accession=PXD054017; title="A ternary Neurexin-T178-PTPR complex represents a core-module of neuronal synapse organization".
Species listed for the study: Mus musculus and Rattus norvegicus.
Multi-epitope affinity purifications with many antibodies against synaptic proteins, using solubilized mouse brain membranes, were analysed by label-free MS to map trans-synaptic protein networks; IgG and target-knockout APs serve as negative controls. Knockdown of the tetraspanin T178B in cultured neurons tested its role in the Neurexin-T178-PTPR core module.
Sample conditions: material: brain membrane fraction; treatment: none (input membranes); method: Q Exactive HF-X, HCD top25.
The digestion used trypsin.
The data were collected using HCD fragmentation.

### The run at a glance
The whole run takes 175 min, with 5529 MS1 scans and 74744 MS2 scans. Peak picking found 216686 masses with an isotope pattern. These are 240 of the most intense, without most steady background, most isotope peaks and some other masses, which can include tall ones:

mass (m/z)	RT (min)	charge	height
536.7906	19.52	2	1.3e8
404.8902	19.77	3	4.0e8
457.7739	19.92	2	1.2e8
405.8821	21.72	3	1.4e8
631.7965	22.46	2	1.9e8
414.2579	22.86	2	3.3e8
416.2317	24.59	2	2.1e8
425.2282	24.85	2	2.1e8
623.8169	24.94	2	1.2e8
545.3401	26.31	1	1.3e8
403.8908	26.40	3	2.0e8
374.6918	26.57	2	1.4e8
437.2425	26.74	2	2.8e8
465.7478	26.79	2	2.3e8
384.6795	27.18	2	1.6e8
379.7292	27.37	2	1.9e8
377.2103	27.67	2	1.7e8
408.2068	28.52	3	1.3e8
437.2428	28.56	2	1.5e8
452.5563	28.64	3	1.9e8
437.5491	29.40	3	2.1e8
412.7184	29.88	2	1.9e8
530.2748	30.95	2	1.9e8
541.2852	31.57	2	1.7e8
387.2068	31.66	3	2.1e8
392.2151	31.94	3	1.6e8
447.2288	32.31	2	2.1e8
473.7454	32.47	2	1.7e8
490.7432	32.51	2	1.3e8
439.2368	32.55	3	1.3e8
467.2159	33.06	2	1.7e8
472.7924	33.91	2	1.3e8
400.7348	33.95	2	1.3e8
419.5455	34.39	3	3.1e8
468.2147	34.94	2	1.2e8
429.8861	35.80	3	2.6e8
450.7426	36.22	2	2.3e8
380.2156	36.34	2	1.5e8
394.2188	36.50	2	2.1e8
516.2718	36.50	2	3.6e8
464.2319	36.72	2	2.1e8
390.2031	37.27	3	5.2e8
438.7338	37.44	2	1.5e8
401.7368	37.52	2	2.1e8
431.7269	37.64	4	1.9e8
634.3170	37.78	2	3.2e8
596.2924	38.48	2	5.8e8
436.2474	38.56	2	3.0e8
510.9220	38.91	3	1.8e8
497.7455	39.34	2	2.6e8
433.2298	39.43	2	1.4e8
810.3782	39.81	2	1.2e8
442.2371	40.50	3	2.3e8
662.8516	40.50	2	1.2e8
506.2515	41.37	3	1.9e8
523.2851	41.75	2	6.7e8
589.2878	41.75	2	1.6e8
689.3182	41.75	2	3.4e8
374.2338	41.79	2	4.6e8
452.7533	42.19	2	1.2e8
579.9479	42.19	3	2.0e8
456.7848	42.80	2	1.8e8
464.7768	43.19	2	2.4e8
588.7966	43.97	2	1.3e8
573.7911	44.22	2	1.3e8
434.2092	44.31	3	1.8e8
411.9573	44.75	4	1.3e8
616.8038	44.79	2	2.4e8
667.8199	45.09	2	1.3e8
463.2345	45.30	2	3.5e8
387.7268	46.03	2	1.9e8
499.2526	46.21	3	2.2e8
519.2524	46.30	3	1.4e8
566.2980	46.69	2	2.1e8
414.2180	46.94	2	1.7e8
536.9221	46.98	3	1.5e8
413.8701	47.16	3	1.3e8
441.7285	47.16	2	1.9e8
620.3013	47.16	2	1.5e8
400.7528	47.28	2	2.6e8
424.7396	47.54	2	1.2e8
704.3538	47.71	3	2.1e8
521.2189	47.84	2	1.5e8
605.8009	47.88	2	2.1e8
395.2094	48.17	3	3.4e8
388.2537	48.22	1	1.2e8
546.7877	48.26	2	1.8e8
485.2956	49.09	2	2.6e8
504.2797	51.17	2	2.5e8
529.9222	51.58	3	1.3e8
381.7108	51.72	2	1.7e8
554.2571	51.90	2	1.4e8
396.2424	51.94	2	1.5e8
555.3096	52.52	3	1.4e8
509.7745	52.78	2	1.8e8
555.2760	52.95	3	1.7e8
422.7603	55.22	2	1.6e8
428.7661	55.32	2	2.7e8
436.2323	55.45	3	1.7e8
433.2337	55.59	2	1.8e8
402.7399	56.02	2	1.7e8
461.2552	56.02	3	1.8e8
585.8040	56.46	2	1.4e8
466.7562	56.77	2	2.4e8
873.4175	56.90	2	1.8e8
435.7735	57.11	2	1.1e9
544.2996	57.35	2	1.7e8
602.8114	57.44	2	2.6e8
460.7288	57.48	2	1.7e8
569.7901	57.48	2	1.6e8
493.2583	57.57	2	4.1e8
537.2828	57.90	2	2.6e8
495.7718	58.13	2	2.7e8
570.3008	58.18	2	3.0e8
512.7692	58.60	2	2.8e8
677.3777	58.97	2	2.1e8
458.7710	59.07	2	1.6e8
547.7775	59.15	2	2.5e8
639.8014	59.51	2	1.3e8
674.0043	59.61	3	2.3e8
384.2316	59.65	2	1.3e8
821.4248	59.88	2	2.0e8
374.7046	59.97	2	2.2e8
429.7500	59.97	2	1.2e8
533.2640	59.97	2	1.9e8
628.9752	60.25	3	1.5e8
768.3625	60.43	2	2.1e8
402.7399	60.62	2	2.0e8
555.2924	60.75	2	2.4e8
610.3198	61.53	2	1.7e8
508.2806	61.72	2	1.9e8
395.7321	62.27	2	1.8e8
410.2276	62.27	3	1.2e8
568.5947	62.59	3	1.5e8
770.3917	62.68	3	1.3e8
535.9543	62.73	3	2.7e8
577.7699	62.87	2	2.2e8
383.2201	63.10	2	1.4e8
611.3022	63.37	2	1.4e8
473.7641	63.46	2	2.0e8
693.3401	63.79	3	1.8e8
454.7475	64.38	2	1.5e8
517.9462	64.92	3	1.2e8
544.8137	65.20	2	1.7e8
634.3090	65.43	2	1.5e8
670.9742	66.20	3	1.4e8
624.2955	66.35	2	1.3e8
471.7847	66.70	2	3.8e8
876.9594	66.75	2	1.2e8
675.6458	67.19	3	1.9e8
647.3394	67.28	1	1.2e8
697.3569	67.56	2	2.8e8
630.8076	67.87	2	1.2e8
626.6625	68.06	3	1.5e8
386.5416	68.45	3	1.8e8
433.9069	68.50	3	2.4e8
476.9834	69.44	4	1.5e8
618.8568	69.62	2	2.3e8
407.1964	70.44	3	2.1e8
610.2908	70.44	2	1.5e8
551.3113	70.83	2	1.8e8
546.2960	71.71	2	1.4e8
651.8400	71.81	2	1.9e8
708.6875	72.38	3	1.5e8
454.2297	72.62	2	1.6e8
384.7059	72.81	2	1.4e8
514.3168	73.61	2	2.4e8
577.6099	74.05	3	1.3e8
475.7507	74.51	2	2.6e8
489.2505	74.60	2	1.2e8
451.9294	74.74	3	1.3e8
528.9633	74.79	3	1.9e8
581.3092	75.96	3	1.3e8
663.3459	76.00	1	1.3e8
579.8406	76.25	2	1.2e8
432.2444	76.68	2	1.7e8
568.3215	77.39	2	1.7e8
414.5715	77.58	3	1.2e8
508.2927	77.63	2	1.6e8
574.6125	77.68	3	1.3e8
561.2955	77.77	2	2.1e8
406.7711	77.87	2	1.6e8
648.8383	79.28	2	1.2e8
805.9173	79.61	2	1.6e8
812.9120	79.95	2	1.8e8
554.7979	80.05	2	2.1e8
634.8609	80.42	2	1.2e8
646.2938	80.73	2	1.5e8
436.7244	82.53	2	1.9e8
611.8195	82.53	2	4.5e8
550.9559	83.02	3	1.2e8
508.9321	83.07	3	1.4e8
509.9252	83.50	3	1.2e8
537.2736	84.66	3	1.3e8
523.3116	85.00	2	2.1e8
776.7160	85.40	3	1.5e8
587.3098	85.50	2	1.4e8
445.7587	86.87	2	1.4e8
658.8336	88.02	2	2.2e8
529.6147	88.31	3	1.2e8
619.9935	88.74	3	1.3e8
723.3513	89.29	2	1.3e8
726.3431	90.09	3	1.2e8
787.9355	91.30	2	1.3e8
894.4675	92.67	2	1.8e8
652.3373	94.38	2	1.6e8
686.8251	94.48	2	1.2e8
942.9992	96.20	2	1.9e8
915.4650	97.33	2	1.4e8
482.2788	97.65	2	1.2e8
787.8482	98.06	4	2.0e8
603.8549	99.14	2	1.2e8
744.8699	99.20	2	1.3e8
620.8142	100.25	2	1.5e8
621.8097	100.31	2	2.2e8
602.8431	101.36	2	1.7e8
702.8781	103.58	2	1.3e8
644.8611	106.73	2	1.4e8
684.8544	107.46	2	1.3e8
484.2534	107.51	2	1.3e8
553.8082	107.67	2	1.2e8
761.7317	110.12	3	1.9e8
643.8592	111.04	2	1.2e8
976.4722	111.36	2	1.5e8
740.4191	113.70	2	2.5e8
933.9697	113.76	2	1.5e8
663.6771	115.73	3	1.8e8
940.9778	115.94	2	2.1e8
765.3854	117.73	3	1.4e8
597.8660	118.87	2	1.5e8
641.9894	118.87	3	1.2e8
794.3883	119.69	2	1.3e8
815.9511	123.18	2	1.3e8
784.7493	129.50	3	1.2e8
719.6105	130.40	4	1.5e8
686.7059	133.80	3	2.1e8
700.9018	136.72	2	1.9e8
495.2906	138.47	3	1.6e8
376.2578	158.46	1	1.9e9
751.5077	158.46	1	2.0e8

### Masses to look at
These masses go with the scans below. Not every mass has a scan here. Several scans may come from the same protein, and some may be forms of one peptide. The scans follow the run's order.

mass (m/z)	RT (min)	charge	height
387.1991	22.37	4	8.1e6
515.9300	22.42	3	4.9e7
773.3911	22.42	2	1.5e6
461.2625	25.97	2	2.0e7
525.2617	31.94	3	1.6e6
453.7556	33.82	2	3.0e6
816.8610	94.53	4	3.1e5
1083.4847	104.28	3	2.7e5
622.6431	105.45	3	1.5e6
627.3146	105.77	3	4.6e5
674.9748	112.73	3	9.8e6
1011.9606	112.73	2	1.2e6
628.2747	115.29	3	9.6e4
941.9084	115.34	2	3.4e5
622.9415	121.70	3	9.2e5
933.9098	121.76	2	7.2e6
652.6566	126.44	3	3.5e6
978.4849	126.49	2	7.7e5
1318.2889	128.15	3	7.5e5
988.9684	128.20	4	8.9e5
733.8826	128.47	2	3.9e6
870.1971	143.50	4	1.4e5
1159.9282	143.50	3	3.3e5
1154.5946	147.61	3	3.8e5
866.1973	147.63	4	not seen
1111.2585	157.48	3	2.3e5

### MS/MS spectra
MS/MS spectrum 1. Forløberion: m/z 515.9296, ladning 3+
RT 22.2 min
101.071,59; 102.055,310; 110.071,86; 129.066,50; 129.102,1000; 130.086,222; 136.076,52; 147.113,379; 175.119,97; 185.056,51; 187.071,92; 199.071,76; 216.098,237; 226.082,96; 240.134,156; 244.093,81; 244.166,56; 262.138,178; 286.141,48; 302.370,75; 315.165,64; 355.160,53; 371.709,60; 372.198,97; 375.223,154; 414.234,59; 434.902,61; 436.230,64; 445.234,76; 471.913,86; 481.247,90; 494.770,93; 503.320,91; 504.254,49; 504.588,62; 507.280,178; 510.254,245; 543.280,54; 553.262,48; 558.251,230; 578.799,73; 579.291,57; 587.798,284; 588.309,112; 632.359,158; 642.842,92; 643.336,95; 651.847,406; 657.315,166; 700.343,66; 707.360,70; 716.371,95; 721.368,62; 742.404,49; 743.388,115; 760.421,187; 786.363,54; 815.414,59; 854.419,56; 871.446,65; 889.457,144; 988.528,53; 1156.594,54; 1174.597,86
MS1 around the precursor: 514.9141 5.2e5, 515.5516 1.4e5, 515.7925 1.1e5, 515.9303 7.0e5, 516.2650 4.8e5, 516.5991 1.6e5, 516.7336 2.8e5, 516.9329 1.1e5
Peak identities: {"y1": 147.11, "y2": 262.14, "y3": 375.22, "y4": 503.32, "y5": 632.36, "y6": 760.42, "y7": 889.46, "y7^2": 445.23, "y8": 988.53, "y8^2": 494.77, "y10": 1174.60, "y10^2": 587.80, "y11^2": 651.85, "y11^3": 434.90, "y12^2": 716.37, "b2": 244.09, "b5": 558.25, "b6": 657.32, "b7": 786.36, "b12^2": 700.34, "y1-H2O": 129.10, "y1-NH3": 130.09, "y6-H2O": 742.40, "y6-NH3": 743.39, "y6-H2O^2": 371.71, "y7-H2O": 871.45, "y7-H2O^2": 436.23, "y10-H2O": 1156.59, "y10-H2O^2": 578.80, "y10-NH3^2": 579.29, "y11-NH3^2": 643.34, "y12-H2O^2": 707.36, "b2-H2O": 226.08, "b3-NH3": 355.16, "a2": 216.10, "precursor-NH3^3": 510.25, "GE internal": 187.07, "GEV internal": 286.14, "EKG internal": 315.17, "KGEV internal": 414.23, "Q immonium": 101.07, "E immonium": 102.06, "y10^2+i": 588.31}
Best candidate: NEKGEVEQEKLDK
Certainty: 0.99
Source protein: Plasma membrane calcium-transporting ATPase 4 (Atp2b4, Q6Q477)

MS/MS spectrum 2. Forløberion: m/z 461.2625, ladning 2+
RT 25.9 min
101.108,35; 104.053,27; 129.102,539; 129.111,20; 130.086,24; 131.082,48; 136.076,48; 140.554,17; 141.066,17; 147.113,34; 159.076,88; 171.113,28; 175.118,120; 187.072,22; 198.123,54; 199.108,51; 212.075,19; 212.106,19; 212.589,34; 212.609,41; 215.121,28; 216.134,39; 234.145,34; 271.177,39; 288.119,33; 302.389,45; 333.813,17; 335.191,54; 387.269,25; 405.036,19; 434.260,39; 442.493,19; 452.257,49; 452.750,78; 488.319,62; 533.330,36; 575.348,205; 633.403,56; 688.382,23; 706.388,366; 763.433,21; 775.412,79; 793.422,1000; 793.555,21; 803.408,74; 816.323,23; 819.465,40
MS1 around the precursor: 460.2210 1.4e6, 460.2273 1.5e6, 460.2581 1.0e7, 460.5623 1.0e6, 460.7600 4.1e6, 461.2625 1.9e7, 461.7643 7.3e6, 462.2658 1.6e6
Peak identities: {"y1": 175.12, "y3": 387.27, "y4": 488.32, "y5": 575.35, "y6": 706.39, "y7": 793.42, "b2": 216.13, "y2-NH3": 271.18, "y6-H2O": 688.38, "y7-H2O": 775.41, "b2-H2O": 198.12, "b2-NH3": 199.11, "a1": 101.11, "precursor-H2O^2": 452.26, "precursor-NH3^2": 452.75, "M immonium": 104.05, "R immonium": 129.11}
Best candidate: KSMSTVIR
Certainty: 0.99
Source protein: Plasma membrane calcium-transporting ATPase 4 (Atp2b4, Q6Q477) (or a close relative)

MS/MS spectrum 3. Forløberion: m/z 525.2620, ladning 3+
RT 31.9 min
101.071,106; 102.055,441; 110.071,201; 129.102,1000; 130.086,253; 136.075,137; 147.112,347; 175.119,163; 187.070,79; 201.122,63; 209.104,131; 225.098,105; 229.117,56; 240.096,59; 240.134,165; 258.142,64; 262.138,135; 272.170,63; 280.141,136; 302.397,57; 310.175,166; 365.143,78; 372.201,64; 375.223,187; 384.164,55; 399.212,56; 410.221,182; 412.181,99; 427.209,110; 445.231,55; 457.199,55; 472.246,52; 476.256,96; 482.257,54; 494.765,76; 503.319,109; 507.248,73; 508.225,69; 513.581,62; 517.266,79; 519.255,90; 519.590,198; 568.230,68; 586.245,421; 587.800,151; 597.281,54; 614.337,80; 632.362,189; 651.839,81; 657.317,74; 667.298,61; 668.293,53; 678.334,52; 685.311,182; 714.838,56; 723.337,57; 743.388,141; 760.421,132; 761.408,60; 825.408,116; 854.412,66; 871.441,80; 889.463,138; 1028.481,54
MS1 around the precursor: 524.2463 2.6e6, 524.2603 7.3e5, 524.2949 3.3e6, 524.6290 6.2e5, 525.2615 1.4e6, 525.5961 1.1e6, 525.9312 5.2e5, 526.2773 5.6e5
Compared with scan 1, this peptide measures about 28.00 Da heavier. The peaks in common include that scan's y4, y5, y6, y7, y7^2, y8^2, y10^2 and y11^2. Shifted by that mass: scan 1's b5 to 586.25, b6 to 685.31.
Peak identities: {"y1": 147.11, "y2": 262.14, "y3": 375.22, "y4": 503.32, "y5": 632.36, "y6": 760.42, "y7": 889.46, "y7^2": 445.23, "y8^2": 494.77, "y10^2": 587.80, "y11^2": 651.84, "b4": 457.20, "b5": 586.25, "b6": 685.31, "y1-H2O": 129.10, "y1-NH3": 130.09, "y5-H2O": 614.34, "y6-NH3": 743.39, "y7-H2O": 871.44, "b5-H2O": 568.23, "b6-H2O": 667.30, "b6-NH3": 668.29, "a6": 657.32, "precursor-H2O^3": 519.26, "precursor-NH3^3": 519.59, "GE internal": 187.07, "EV-CO internal": 201.12, "EV internal": 229.12, "EK-H2O internal": 240.13, "EK internal": 258.14, "Q immonium": 101.07, "E immonium": 102.06}
Best candidate: (fo)-NEKGEVEQEKLDK
Certainty: 0.90
Source protein: Plasma membrane calcium-transporting ATPase 4 (Atp2b4, Q6Q477)

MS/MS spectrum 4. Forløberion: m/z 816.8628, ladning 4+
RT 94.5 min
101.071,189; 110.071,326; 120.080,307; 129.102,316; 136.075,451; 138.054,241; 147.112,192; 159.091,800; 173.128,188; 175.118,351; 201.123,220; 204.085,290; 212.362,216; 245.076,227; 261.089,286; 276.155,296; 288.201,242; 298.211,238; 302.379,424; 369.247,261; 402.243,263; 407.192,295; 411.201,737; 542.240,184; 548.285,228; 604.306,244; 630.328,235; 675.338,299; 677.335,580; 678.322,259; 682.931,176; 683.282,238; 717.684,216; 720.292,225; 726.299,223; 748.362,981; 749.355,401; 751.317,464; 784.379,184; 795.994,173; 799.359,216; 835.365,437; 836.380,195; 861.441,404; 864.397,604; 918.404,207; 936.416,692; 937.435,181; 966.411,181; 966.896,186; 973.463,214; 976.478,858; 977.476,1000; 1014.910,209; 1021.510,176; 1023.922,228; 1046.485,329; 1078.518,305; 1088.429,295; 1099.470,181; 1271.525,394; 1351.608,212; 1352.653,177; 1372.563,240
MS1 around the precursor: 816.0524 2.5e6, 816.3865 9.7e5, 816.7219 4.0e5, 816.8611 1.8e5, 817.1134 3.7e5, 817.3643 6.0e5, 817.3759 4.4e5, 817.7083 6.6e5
Peak identities: {"y1": 175.12, "y2": 288.20, "y4": 548.29, "y5": 677.34, "y6": 748.36, "y7": 861.44, "y8": 976.48, "b14^2": 749.36, "b16^2": 864.40, "b18^2": 966.41, "b19^2": 1023.92, "b19^3": 682.93, "b20^2": 1088.43, "b13-NH3^2": 683.28, "b19-H2O^2": 1014.91, "H immonium": 110.07, "y8+i": 977.48}
Best candidate: EAGHGSDKEDISRDTEGM(ox)DEIDLAEMELR
Certainty: 0.90
Source protein: Plasma membrane calcium-transporting ATPase 4 (Atp2b4, Q6Q477)

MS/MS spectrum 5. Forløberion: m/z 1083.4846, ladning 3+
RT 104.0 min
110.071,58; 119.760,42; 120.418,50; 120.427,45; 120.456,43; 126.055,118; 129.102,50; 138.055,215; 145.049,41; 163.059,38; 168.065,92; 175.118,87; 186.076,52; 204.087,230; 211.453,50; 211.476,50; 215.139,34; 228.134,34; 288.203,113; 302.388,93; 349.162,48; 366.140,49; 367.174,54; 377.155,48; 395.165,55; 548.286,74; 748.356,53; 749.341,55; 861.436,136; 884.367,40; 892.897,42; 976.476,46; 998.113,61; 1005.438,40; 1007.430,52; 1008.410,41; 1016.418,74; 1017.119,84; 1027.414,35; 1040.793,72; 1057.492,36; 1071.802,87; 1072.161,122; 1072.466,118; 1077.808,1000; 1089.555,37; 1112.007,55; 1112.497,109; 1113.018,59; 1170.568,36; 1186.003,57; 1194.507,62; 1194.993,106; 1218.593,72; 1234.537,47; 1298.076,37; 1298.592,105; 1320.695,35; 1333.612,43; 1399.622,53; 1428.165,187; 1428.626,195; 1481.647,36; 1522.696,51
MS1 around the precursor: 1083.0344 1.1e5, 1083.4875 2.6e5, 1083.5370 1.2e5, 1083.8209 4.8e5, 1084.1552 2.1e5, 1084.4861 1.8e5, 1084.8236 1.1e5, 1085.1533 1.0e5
Against scan 4, this peptide measures about 15.99 Da lighter. Recurring here: scan 4's b14^2, y1, y2, y4, y6, y7 and y8.
Peak identities: {"y1": 175.12, "y2": 288.20, "y4": 548.29, "y6": 748.36, "y7": 861.44, "y8": 976.48, "y9": 1089.56, "y10": 1218.59, "y11": 1333.61, "y19^2": 1112.01, "y22^2": 1298.08, "b4": 395.17, "b14^2": 749.34, "b17^2": 892.90, "b22^2": 1194.51, "b4-H2O": 377.16, "b10-H2O": 1008.41, "b17-NH3^2": 884.37, "b19-NH3^2": 1007.43, "b22-NH3^2": 1186.00, "a4": 367.17, "precursor-NH3^3": 1077.81, "H immonium": 110.07, "y19^2+i": 1112.50, "b22^2+i": 1194.99, "y22^2+i": 1298.59}
Best candidate: EAGHGSDKEDISRDTEGMDEIDLAEMELR
Certainty: 0.99
Source protein: Plasma membrane calcium-transporting ATPase 4 (Atp2b4, Q6Q477)

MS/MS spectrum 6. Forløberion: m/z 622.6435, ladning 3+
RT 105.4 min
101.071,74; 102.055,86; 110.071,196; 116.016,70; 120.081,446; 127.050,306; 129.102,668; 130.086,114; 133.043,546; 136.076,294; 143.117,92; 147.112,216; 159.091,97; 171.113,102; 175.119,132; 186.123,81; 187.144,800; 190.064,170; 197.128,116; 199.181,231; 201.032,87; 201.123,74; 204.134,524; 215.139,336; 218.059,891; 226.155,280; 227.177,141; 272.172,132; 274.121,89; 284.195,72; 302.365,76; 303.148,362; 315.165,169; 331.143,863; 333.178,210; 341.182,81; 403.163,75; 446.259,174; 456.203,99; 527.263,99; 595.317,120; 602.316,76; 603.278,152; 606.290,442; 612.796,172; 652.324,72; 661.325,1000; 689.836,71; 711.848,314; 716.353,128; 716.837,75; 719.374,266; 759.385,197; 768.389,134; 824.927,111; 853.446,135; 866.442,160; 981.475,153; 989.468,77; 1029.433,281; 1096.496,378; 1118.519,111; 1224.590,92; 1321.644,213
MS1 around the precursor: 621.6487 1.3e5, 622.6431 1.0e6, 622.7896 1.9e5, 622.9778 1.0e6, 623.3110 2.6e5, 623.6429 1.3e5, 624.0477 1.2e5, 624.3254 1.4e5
Peak identities: {"y1": 147.11, "y2": 204.13, "y3": 333.18, "y4": 446.26, "y5": 606.29, "y6": 719.37, "y7": 866.44, "y8": 981.48, "y9": 1096.50, "y10": 1224.59, "y10^2": 612.80, "y11": 1321.64, "y11^2": 661.33, "y12^2": 711.85, "y13^2": 768.39, "y14^2": 824.93, "y15^2": 853.45, "b2": 218.06, "b3": 331.14, "y1-H2O": 129.10, "y1-NH3": 130.09, "y2-H2O": 186.12, "y3-H2O": 315.17, "y11-H2O^2": 652.32, "y13-H2O^2": 759.39, "b5-H2O": 527.26, "a1": 133.04, "a2": 190.06, "a3": 303.15, "GI-CO internal": 143.12, "GI internal": 171.11, "LT-CO internal": 187.14, "LT-H2O internal": 197.13, "IL-CO internal": 199.18, "LT internal": 215.14, "PK internal": 226.16, "IL internal": 227.18, "LC(cam) internal": 274.12, "GIL internal": 284.20, "PKD internal": 341.18, "C(cam)LE internal": 403.16, "PKDD internal": 456.20, "PKDDF internal": 603.28, "PKDDFL internal": 716.35, "E immonium": 102.06, "F immonium": 120.08}
Best candidate: C(cam)GILTPKDDFLC(cam)LEGK
Certainty: 0.99
Source protein: Plasma membrane calcium-transporting ATPase 4 (Atp2b4, Q6Q477)

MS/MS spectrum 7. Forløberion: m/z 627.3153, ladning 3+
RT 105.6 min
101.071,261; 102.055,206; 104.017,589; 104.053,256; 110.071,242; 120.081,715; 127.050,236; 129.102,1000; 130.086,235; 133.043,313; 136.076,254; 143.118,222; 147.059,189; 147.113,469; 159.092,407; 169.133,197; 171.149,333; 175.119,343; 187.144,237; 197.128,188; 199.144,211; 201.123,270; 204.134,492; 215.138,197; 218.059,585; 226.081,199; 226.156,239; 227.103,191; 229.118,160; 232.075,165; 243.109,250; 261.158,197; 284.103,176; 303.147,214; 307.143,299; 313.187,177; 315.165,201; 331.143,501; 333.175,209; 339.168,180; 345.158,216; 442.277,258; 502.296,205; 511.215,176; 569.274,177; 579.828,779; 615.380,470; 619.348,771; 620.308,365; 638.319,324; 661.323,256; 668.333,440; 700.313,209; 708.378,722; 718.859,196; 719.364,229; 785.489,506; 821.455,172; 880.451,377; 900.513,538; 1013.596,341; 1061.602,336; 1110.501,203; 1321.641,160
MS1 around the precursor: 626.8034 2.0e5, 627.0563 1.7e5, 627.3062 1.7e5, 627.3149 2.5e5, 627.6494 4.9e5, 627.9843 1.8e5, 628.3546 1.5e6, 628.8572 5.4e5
Relative to scan 6, the neutral mass is about 14.02 Da heavier. The peaks in common include that scan's b2, b3, y1, y2 and y3. Moved by the same mass, divided by the ion's charge: scan 6's y5 to 620.31, y7 to 880.45, y11^2 to 668.33, y12^2 to 718.86.
Peak identities: {"y1": 147.11, "y2": 204.13, "y3": 333.18, "y5": 620.31, "y7": 880.45, "y11^2": 668.33, "y12^2": 718.86, "b2": 218.06, "b3": 331.14, "y1-H2O": 129.10, "y1-NH3": 130.09, "y3-H2O": 315.17, "a1": 133.04, "a3": 303.15, "E immonium": 102.06, "F immonium": 120.08, "y12^2+i": 719.36}
Best candidate: C(cam)GILTPKDDFLC(pam)LEGK
Certainty: 0.75
Not ruled out: another sequence or form (0.25)
Source protein: Plasma membrane calcium-transporting ATPase 4 (Atp2b4, Q6Q477), if the peptide is right

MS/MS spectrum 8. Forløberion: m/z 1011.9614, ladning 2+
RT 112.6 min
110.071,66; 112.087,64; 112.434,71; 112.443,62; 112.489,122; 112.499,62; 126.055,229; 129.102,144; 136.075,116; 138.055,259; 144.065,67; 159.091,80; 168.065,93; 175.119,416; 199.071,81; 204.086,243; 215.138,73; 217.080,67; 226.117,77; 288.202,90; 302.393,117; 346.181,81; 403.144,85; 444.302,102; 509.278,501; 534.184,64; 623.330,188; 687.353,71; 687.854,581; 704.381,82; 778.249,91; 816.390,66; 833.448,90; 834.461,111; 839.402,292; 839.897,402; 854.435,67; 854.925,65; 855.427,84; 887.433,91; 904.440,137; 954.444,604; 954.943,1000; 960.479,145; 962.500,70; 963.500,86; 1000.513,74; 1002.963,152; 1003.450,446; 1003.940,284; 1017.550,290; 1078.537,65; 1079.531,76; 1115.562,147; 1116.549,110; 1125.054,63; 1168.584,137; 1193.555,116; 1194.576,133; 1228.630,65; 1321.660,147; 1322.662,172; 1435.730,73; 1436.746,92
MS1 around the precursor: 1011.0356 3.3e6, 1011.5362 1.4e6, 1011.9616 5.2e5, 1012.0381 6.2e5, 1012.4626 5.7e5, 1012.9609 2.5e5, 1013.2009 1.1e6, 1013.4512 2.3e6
Peak identities: {"y1": 175.12, "y3": 444.30, "y5": 704.38, "y8": 1017.55, "y8^2": 509.28, "y10^2": 623.33, "y11^2": 687.85, "y14^2": 839.40, "y16^2": 954.44, "b2": 217.08, "b4": 403.14, "b5": 534.18, "b7": 778.25, "y5-NH3": 687.35, "y6-NH3": 816.39, "y7-NH3": 887.43, "y8-NH3": 1000.51, "y9-NH3": 1115.56, "y10-NH3": 1228.63, "b2-H2O": 199.07, "precursor-H2O^2": 1002.96, "precursor-NH3^2": 1003.45, "R-NH3 immonium": 112.09, "y14^2+i": 839.90, "y16^2+i": 954.94, "precursor-NH3^2+i": 1003.94, "y9-NH3+i": 1116.55}
Best candidate: DTEGMDEIDLAEMELRR
Certainty: 0.99
Source protein: Plasma membrane calcium-transporting ATPase 4 (Atp2b4, Q6Q477)

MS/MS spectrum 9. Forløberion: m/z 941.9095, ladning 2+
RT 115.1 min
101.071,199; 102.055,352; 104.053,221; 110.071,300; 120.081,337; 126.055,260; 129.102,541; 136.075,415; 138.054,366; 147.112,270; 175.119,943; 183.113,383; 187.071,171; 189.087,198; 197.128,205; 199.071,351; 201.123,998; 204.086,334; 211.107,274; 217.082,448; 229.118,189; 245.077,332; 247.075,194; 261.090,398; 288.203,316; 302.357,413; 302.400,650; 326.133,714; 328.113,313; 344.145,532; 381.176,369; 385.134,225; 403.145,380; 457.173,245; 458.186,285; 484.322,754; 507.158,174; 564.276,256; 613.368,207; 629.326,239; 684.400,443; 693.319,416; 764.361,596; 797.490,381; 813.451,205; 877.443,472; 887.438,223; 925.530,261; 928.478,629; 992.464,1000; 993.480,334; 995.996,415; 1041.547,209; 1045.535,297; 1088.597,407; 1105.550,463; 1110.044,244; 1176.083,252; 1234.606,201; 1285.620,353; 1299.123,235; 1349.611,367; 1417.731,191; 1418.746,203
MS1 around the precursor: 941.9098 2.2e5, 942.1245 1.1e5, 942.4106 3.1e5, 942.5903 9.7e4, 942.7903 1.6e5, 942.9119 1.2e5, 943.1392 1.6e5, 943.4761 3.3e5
Relative to scan 8, the neutral mass is about 140.10 Da lighter. The peaks in common include scan 8's b2, b4 and y1. Moved by the same mass: scan 8's y5 to 564.28 (y4 here), y8 to 877.44 (y7 here).
Peak identities: {"y1": 175.12, "y2": 288.20, "y4": 564.28, "y5": 693.32, "y6": 764.36, "y7": 877.44, "y8": 992.46, "y9": 1105.55, "y10": 1234.61, "y11": 1349.61, "b2": 217.08, "b4": 403.15, "y5-CH4SO": 629.33, "y7-CH4SO": 813.45, "y8-CH4SO": 928.48, "y9-CH4SO": 1041.55, "y11-CH4SO": 1285.62, "b2-H2O": 199.07, "b3-H2O": 328.11, "b4-H2O": 385.13, "a2": 189.09, "E immonium": 102.06, "M immonium": 104.05, "y8+i": 993.48}
Best candidate: DTEGMDEIDLAEM(ox)ELR
Certainty: 0.99
Source protein: Plasma membrane calcium-transporting ATPase 4 (Atp2b4, Q6Q477)
Another precursor seems to contribute: EVDMMEVSLQDESDKYQLAEPVIR, charge 3, m/z 942.12; its peaks: b2 229.12, b3 344.15, y4 484.32, y5 613.37, y6 684.40, y7 797.49, y9 1088.60, y12 1418.75

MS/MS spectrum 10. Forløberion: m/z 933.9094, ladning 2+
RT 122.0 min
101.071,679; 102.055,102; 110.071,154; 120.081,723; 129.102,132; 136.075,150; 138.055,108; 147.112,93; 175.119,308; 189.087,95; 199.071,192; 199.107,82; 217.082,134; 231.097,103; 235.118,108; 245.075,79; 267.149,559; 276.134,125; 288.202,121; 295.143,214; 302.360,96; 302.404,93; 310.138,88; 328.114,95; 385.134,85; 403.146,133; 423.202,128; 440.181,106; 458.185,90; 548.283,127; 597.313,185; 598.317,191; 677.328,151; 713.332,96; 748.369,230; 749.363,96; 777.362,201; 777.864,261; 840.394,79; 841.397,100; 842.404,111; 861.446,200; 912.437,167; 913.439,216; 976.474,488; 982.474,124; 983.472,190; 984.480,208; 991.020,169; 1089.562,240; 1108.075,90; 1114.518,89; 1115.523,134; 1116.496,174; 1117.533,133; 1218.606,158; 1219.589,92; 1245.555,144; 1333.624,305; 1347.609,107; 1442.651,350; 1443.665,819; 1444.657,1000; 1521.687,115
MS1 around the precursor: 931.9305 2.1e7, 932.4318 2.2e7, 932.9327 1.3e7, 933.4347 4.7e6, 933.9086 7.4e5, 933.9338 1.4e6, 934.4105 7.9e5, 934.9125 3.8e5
Against scan 9, this peptide measures about 16.00 Da lighter. The peaks in common include scan 9's b2, b4, y1 and y2. Shifted by that mass: that scan's y4 to 548.28, y5 to 677.33, y6 to 748.37, y7 to 861.45, y8 to 976.47.
Peak identities: {"y1": 175.12, "y2": 288.20, "y4": 548.28, "y5": 677.33, "y6": 748.37, "y7": 861.45, "y8": 976.47, "y9": 1089.56, "y10": 1218.61, "y11": 1333.62, "y13": 1521.69, "b2": 217.08, "b4": 403.15, "b2-H2O": 199.07, "b3-H2O": 328.11, "b4-H2O": 385.13, "a2": 189.09, "E immonium": 102.06, "y6+i": 749.36, "y10+i": 1219.59}
Best candidate: DTEGMDEIDLAEMELR
Certainty: 0.99
Source protein: Plasma membrane calcium-transporting ATPase 4 (Atp2b4, Q6Q477)

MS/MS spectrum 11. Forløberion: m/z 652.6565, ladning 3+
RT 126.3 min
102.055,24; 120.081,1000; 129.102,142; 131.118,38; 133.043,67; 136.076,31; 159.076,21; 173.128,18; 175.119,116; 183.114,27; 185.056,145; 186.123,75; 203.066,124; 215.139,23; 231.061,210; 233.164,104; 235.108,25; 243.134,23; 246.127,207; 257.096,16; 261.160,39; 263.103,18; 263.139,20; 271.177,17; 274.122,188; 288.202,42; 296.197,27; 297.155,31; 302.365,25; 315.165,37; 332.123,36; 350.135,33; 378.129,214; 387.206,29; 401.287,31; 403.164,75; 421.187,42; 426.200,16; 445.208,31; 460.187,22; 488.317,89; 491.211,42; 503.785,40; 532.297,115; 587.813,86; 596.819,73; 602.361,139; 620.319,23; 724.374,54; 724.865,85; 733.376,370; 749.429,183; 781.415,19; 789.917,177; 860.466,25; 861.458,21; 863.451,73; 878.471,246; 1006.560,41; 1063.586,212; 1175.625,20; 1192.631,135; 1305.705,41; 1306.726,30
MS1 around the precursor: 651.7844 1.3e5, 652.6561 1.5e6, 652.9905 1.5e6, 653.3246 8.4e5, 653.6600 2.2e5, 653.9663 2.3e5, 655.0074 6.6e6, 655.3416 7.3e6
Peak identities: {"y1": 175.12, "y2": 288.20, "y3": 401.29, "y4": 488.32, "y5": 602.36, "y6": 749.43, "y7": 878.47, "y8": 1006.56, "y8^2": 503.79, "y9": 1063.59, "y9^2": 532.30, "y10": 1192.63, "y10^2": 596.82, "y11": 1305.71, "y12^2": 733.38, "y13^2": 789.92, "y14^2": 863.45, "b2": 231.06, "b3": 378.13, "b4": 491.21, "y2-NH3": 271.18, "y7-H2O": 860.47, "y10-H2O^2": 587.81, "y12-H2O^2": 724.37, "y12-NH3^2": 724.87, "a2": 203.07, "a3": 350.14, "GK internal": 186.12, "LE-CO internal": 215.14, "FL-CO internal": 233.16, "DF-CO internal": 235.11, "LE internal": 243.13, "LC(cam)-CO internal": 246.13, "FL internal": 261.16, "DF internal": 263.10, "LC(cam) internal": 274.12, "EGK-H2O internal": 297.16, "EGK internal": 315.17, "LC(cam)L internal": 387.21, "C(cam)LE internal": 403.16, "FLC(cam) internal": 421.19, "C(cam)LEG internal": 460.19, "E immonium": 102.06, "F immonium": 120.08, "C(cam) immonium": 133.04, "y7-H2O+i": 861.46, "y11+i": 1306.73}
Best candidate: DDFLC(cam)LEGKEFNSLIR
Certainty: 0.99
Source protein: Plasma membrane calcium-transporting ATPase 4 (Atp2b4, Q6Q477)

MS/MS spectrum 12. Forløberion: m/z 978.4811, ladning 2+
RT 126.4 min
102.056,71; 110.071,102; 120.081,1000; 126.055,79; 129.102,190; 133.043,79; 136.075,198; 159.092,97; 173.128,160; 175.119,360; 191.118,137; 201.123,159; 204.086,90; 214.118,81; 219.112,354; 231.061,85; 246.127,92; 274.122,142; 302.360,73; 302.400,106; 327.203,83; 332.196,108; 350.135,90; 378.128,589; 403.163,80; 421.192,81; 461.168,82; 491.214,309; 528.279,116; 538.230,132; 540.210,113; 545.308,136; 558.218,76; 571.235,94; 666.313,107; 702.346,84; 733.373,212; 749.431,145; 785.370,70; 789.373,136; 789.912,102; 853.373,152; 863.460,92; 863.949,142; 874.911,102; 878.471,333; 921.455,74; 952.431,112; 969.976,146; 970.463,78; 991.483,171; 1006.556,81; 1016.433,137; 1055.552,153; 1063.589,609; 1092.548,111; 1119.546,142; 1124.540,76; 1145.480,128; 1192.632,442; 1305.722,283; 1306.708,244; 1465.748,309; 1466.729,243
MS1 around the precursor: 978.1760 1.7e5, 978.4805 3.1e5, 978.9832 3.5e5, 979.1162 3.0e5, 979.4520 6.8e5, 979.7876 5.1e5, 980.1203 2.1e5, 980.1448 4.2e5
The same neutral mass as scan 11, at another charge and at about the same time. Recurring here: scan 11's y7, y8, y9, y10, y11, y12^2, y13^2 and y14^2.
Peak identities: {"y1": 175.12, "y6": 749.43, "y7": 878.47, "y8": 1006.56, "y9": 1063.59, "y10": 1192.63, "y11": 1305.72, "y12": 1465.75, "y12^2": 733.37, "y13^2": 789.91, "y14^2": 863.46, "b2": 231.06, "b3": 378.13, "b4": 491.21, "a3": 350.14, "precursor-NH3^2": 969.98, "SL-CO internal": 173.13, "SL internal": 201.12, "LC(cam)-CO internal": 246.13, "LC(cam) internal": 274.12, "C(cam)LE internal": 403.16, "FLC(cam) internal": 421.19, "E immonium": 102.06, "F immonium": 120.08, "C(cam) immonium": 133.04, "y14^2+i": 863.95, "precursor-NH3^2+i": 970.46, "y11+i": 1306.71, "y12+i": 1466.73}
Best candidate: DDFLC(cam)LEGKEFNSLIR
Certainty: 0.99
Source protein: Plasma membrane calcium-transporting ATPase 4 (Atp2b4, Q6Q477)

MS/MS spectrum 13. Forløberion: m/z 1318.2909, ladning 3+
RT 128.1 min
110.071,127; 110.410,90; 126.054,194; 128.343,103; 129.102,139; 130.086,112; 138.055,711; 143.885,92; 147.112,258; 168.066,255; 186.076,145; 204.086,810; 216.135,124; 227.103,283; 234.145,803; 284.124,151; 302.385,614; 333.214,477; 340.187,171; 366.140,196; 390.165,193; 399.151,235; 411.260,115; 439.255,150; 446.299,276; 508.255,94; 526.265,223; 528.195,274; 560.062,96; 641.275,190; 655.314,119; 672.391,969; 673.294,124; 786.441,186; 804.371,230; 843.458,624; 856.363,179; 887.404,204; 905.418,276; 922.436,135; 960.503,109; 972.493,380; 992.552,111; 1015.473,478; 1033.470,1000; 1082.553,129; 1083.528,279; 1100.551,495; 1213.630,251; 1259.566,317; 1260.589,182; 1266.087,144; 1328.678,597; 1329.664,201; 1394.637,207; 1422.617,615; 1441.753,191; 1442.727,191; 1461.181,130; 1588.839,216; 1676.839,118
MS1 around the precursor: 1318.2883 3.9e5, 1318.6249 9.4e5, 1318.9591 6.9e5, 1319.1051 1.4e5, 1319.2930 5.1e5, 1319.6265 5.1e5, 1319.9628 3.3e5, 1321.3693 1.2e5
Peak identities: {"y1": 147.11, "y2": 234.15, "y3": 333.21, "y4": 446.30, "y6": 672.39, "y7": 786.44, "y8": 843.46, "y9": 972.49, "y10": 1100.55, "y11": 1213.63, "y12": 1328.68, "y13": 1441.75, "y14": 1588.84, "y23^2": 1266.09, "b5": 526.27, "b7": 804.37, "b8": 905.42, "b9": 1033.47, "b11": 1259.57, "b12": 1422.62, "y1-H2O": 129.10, "y1-NH3": 130.09, "y2-H2O": 216.14, "y10-H2O": 1082.55, "y10-NH3": 1083.53, "b5-H2O": 508.26, "b6-H2O": 655.31, "b8-H2O": 887.40, "b9-H2O": 1015.47, "a12": 1394.64, "PE internal": 227.10, "PAD internal": 284.12, "PEL internal": 340.19, "PEY internal": 390.17, "PADD internal": 399.15, "PELV internal": 439.26, "PADDE internal": 528.20, "PADDEL internal": 641.28, "H immonium": 110.07, "b11+i": 1260.59, "y12+i": 1329.66}
Best candidate: SSIHTFMTQPEYPADDELSQSFLDIQEGNPELVSK
Certainty: 0.99
Source protein: Plasma membrane calcium-transporting ATPase 4 (Atp2b4, Q6Q477)

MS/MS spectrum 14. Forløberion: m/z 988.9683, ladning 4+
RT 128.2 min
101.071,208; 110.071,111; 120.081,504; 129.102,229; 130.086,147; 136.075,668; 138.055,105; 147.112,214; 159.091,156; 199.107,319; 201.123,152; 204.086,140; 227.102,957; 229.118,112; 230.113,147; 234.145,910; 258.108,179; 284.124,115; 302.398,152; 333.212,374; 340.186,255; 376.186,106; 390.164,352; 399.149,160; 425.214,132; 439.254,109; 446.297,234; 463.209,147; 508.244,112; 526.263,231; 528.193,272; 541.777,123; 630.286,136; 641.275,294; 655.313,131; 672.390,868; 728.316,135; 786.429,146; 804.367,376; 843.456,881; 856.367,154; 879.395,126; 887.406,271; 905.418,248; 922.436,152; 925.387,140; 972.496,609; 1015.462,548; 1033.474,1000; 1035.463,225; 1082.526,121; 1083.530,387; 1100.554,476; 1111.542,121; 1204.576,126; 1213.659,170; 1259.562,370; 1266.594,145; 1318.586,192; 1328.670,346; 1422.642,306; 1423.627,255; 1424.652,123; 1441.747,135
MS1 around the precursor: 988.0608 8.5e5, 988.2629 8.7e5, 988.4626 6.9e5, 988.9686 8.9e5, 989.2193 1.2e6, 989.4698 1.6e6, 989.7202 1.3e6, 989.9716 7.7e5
Same neutral mass as scan 13, in a different charge state and at about the same time. The peaks in common include scan 13's y4, y6, y7, y8, y9, y10, y12 and y13.
Peak identities: {"y1": 147.11, "y2": 234.15, "y3": 333.21, "y4": 446.30, "y6": 672.39, "y7": 786.43, "y8": 843.46, "y9": 972.50, "y10": 1100.55, "y12": 1328.67, "y13": 1441.75, "b4": 425.21, "b5": 526.26, "b7": 804.37, "b8": 905.42, "b9": 1033.47, "b11": 1259.56, "b11^2": 630.29, "b12": 1422.64, "y1-H2O": 129.10, "y1-NH3": 130.09, "y10-NH3": 1083.53, "y10-H2O^2": 541.78, "b5-H2O": 508.24, "b6-H2O": 655.31, "b8-H2O": 887.41, "b9-H2O": 1015.46, "PE-CO internal": 199.11, "SI internal": 201.12, "PE internal": 227.10, "LD internal": 229.12, "TQ internal": 230.11, "QE internal": 258.11, "PAD internal": 284.12, "PEL internal": 340.19, "FLD internal": 376.19, "PEY internal": 390.16, "PADD internal": 399.15, "PELV internal": 439.25, "PADDE internal": 528.19, "PADDEL internal": 641.28, "Q immonium": 101.07, "H immonium": 110.07, "F immonium": 120.08, "Y immonium": 136.08, "b12+i": 1423.63, "b12+2i": 1424.65}
Best candidate: SSIHTFMTQPEYPADDELSQSFLDIQEGNPELVSK
Certainty: 0.99
Source protein: Plasma membrane calcium-transporting ATPase 4 (Atp2b4, Q6Q477)

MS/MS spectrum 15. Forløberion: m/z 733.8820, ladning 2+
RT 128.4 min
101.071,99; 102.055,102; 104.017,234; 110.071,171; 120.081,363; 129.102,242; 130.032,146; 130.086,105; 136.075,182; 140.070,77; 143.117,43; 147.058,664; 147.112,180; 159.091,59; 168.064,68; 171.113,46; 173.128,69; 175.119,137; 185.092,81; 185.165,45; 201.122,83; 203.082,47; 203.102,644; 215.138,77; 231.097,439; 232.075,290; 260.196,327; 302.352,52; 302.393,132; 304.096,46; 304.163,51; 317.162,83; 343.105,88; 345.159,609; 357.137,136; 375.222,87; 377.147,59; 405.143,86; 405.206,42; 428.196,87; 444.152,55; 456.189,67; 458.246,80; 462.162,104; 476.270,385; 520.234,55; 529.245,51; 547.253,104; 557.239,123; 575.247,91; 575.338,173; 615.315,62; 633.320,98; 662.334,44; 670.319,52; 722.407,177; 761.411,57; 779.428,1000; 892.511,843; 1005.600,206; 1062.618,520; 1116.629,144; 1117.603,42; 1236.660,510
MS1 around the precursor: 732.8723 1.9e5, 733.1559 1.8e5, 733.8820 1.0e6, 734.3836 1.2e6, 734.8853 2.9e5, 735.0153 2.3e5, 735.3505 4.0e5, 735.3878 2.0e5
Peak identities: {"y1": 147.11, "y2": 260.20, "y3": 375.22, "y4": 476.27, "y5": 575.34, "y6": 722.41, "y7": 779.43, "y8": 892.51, "y9": 1005.60, "y10": 1062.62, "y11": 1236.66, "b2": 231.10, "b3": 405.14, "b4": 462.16, "b5": 575.25, "y1-H2O": 129.10, "y1-NH3": 130.09, "y7-H2O": 761.41, "b4-H2O": 444.15, "b5-H2O": 557.24, "b6-H2O": 670.32, "a2": 203.10, "a3": 377.15, "a5": 547.25, "GL-CO internal": 143.12, "GL internal": 171.11, "VT-CO internal": 173.13, "VT internal": 201.12, "C(pam)G internal": 232.08, "EC(pam) internal": 304.10, "GFV internal": 304.16, "C(pam)GL internal": 345.16, "GFVT internal": 405.21, "C(pam)GLL internal": 458.25, "E immonium": 102.06, "F immonium": 120.08}
Best candidate: TEC(pam)GLLGFVTDLK
Certainty: 0.90
Source protein: Plasma membrane calcium-transporting ATPase 4 (Atp2b4, Q6Q477)

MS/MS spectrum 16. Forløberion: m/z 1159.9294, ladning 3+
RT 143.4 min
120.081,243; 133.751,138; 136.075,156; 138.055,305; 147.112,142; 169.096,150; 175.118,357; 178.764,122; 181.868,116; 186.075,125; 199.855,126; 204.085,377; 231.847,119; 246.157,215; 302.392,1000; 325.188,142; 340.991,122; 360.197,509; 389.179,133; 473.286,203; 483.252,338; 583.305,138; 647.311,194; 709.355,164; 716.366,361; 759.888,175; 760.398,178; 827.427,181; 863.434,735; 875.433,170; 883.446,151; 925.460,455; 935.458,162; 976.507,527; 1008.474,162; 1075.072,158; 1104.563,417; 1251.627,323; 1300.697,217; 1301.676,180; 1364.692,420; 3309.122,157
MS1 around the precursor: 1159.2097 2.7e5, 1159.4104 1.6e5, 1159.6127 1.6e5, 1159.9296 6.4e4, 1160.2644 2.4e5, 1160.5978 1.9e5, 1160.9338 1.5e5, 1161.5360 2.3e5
Peak identities: {"y1": 175.12, "y2": 246.16, "y3": 360.20, "y4": 473.29, "y6": 716.37, "y7": 863.43, "y8": 976.51, "y9": 1104.56, "y11": 1364.69, "b2": 169.10, "b5": 483.25, "b12^2": 647.31, "y11-CH4SO": 1300.70, "b9-NH3": 875.43, "b17-H2O^2": 925.46, "PLN internal": 325.19, "LM(ox)Q internal": 389.18, "F immonium": 120.08, "Y immonium": 136.08}
Best candidate: APLNSPPSQHYTIVFNTFVLM(ox)QLFNEINAR
Certainty: 0.90
Source protein: Plasma membrane calcium-transporting ATPase 4 (Atp2b4, Q6Q477)

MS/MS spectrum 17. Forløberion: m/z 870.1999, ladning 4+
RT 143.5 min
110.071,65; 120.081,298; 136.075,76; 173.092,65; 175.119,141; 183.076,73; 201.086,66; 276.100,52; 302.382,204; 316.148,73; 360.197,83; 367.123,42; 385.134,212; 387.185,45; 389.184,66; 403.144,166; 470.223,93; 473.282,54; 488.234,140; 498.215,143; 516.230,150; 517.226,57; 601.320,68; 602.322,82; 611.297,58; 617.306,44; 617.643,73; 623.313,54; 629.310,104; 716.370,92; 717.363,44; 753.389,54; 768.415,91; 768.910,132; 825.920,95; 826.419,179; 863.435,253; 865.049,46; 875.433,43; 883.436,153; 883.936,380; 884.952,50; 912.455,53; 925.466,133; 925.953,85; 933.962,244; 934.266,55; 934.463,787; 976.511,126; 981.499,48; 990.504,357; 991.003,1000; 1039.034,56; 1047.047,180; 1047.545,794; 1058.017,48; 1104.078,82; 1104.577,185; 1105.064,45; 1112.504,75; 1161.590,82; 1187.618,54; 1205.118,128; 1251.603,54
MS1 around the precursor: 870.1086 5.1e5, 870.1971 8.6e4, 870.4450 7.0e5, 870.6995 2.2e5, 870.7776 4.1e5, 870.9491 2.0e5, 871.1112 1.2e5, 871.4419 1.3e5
The same neutral mass as scan 16, in a different charge state and at about the same time. Shared peaks include that scan's y1, y3, y4, y6, y7, y8 and y9.
Peak identities: {"y1": 175.12, "y3": 360.20, "y4": 473.28, "y5": 602.32, "y6": 716.37, "y7": 863.44, "y8": 976.51, "y9": 1104.58, "y10": 1251.60, "b14^2": 753.39, "b16^2": 883.94, "b17^2": 934.46, "b21^2": 1187.62, "y10-H2O^2": 617.31, "b9-NH3": 875.43, "b17-H2O^2": 925.47, "b17-NH3^2": 925.95, "b20-H2O^2": 1105.06, "LM(ox)Q internal": 389.18, "H immonium": 110.07, "F immonium": 120.08, "Y immonium": 136.08, "y6+i": 717.36}
Best candidate: APLNSPPSQHYTIVFNTFVLM(ox)QLFNEINAR
Certainty: 0.90
Source protein: Plasma membrane calcium-transporting ATPase 4 (Atp2b4, Q6Q477)

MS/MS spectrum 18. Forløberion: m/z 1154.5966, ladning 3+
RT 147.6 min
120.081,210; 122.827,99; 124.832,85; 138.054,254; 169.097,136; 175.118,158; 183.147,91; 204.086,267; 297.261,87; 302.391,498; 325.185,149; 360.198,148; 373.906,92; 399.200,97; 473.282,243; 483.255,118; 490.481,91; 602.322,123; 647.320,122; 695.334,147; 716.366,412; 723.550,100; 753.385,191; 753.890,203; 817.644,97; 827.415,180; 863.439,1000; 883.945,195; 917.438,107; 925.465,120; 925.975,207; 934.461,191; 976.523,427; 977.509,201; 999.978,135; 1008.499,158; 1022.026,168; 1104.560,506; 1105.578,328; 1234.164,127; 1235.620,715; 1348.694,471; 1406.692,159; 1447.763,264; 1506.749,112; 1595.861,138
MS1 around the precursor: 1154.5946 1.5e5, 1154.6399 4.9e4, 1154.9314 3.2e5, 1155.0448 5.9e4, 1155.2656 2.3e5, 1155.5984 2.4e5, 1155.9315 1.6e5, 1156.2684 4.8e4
Against scan 16, this peptide measures about 16.00 Da lighter. The peaks in common include scan 16's b12^2, y1, y3, y4, y6, y7, y8 and y9. Shifted by that mass: scan 16's y11 to 1348.69.
Peak identities: {"y1": 175.12, "y3": 360.20, "y4": 473.28, "y5": 602.32, "y6": 716.37, "y7": 863.44, "y8": 976.52, "y9": 1104.56, "y10": 1235.62, "y11": 1348.69, "y12": 1447.76, "b2": 169.10, "b5": 483.26, "b12^2": 647.32, "b13": 1406.69, "b14^2": 753.39, "b16^2": 883.95, "b17^2": 934.46, "b13-NH3^2": 695.33, "b17-H2O^2": 925.47, "b20-NH3^2": 1105.58, "PLN internal": 325.19, "F immonium": 120.08, "b14^2+i": 753.89, "b17-H2O^2+i": 925.98}
Best candidate: APLNSPPSQHYTIVFNTFVLMQLFNEINAR
Certainty: 0.99
Source protein: Plasma membrane calcium-transporting ATPase 4 (Atp2b4, Q6Q477)

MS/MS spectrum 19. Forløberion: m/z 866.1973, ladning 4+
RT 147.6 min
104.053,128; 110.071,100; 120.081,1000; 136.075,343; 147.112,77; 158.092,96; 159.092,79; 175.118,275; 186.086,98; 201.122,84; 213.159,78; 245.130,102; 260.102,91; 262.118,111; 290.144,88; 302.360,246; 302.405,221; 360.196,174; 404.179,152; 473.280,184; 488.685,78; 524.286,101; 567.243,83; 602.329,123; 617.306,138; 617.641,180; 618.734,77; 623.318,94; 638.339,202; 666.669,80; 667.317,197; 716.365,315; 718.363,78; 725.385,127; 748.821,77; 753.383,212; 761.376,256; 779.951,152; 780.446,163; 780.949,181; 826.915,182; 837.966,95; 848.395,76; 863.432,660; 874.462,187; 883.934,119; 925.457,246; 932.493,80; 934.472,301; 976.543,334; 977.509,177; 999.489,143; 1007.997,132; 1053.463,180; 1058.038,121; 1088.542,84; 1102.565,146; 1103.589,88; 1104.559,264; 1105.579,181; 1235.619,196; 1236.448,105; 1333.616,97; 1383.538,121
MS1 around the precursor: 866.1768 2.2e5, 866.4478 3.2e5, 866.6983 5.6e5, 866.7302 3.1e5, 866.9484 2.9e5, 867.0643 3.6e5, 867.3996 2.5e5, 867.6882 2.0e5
Same neutral mass as scan 18, in a different charge state and at about the same time. Recurring here: that scan's y3, y4, y5, y6, y7, y8, y9 and y10.
Peak identities: {"y1": 175.12, "y3": 360.20, "y4": 473.28, "y5": 602.33, "y6": 716.37, "y7": 863.43, "y8": 976.54, "y9": 1104.56, "y10": 1235.62, "b14^2": 753.38, "b15^2": 826.92, "b16^2": 883.93, "b17^2": 934.47, "b18^2": 1008.00, "y1-NH3": 158.09, "b9-H2O": 874.46, "b17-H2O^2": 925.46, "b18-NH3^2": 999.49, "b20-NH3^2": 1105.58, "NA internal": 186.09, "IV internal": 213.16, "LM internal": 245.13, "MQ internal": 260.10, "FN internal": 262.12, "M immonium": 104.05, "H immonium": 110.07, "F immonium": 120.08, "Y immonium": 136.08}
Best candidate: APLNSPPSQHYTIVFNTFVLMQLFNEINAR
Certainty: 0.90
Source protein: Plasma membrane calcium-transporting ATPase 4 (Atp2b4, Q6Q477)

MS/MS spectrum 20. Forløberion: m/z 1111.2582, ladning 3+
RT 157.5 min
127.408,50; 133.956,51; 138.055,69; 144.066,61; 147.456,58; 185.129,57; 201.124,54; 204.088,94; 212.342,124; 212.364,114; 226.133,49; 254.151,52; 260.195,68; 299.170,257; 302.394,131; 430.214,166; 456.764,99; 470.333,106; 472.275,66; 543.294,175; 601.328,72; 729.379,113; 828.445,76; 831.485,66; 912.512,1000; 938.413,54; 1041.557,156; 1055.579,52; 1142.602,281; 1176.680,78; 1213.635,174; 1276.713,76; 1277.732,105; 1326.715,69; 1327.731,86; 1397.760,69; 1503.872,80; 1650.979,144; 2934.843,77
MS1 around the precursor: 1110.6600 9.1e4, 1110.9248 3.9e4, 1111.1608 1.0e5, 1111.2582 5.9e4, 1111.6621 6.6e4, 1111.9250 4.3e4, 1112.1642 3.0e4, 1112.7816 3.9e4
Peak identities: {"y8": 912.51, "y8^2": 456.76, "y9": 1041.56, "y10": 1142.60, "y11": 1213.64, "y12": 1326.72, "y13": 1397.76, "b3": 299.17, "b4": 430.21, "b5": 543.29, "b6": 729.38, "b7": 828.45, "b9": 1055.58, "LA internal": 185.13, "SL internal": 201.12, "y12+i": 1327.73}
Best candidate: AVQMLWVNLIMDTFASLALATEPPTESLLR via the M+1 peak
Certainty: 0.90
Source protein: Plasma membrane calcium-transporting ATPase 4 (Atp2b4, Q6Q477)

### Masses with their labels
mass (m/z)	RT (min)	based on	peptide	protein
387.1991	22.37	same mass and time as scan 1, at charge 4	NEKGEVEQEKLDK	Atp2b4
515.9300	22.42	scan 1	NEKGEVEQEKLDK	Atp2b4
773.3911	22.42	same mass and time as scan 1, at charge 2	NEKGEVEQEKLDK	Atp2b4
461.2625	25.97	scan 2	KSMSTVIR	Atp2b4 (or a close relative)
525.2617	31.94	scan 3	(fo)-NEKGEVEQEKLDK	Atp2b4
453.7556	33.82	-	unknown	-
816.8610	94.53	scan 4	EAGHGSDKEDISRDTEGM(ox)DEIDLAEMELR	Atp2b4
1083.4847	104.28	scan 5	EAGHGSDKEDISRDTEGMDEIDLAEMELR	Atp2b4
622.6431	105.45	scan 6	C(cam)GILTPKDDFLC(cam)LEGK	Atp2b4
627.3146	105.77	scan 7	C(cam)GILTPKDDFLC(pam)LEGK (uncertain)	Atp2b4, if the peptide is right
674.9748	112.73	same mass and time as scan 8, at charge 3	DTEGMDEIDLAEMELRR	Atp2b4
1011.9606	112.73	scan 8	DTEGMDEIDLAEMELRR	Atp2b4
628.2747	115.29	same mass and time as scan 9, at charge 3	DTEGMDEIDLAEM(ox)ELR	Atp2b4
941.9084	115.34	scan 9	DTEGMDEIDLAEM(ox)ELR	Atp2b4
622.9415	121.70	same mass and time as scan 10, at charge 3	DTEGMDEIDLAEMELR	Atp2b4
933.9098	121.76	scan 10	DTEGMDEIDLAEMELR	Atp2b4
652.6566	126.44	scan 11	DDFLC(cam)LEGKEFNSLIR	Atp2b4
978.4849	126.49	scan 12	DDFLC(cam)LEGKEFNSLIR	Atp2b4
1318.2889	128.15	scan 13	SSIHTFMTQPEYPADDELSQSFLDIQEGNPELVSK	Atp2b4
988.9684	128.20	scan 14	SSIHTFMTQPEYPADDELSQSFLDIQEGNPELVSK	Atp2b4
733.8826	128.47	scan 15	TEC(pam)GLLGFVTDLK	Atp2b4
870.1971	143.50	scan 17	APLNSPPSQHYTIVFNTFVLM(ox)QLFNEINAR	Atp2b4
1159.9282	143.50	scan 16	APLNSPPSQHYTIVFNTFVLM(ox)QLFNEINAR	Atp2b4
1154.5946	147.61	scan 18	APLNSPPSQHYTIVFNTFVLMQLFNEINAR	Atp2b4
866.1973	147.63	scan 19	APLNSPPSQHYTIVFNTFVLMQLFNEINAR	Atp2b4
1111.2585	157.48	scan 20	AVQMLWVNLIMDTFASLALATEPPTESLLR via the M+1 peak	Atp2b4

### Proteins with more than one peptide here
- Scans 1, 2, 3, 4, 5, 6, 8, 9, 10, 11, 12, 13, 14, 15, 16, 17, 18, 19 and 20: 11 peptides of Plasma membrane calcium-transporting ATPase 4 (Atp2b4, Q6Q477). These scans cover residues 536-548, 574-581, 711-746, 873-902, 951-980, 1060-1089 and 1125-1159 of its 1205 residues. 1 of the peptides could also come from a close relative. Scan 7 may belong here too.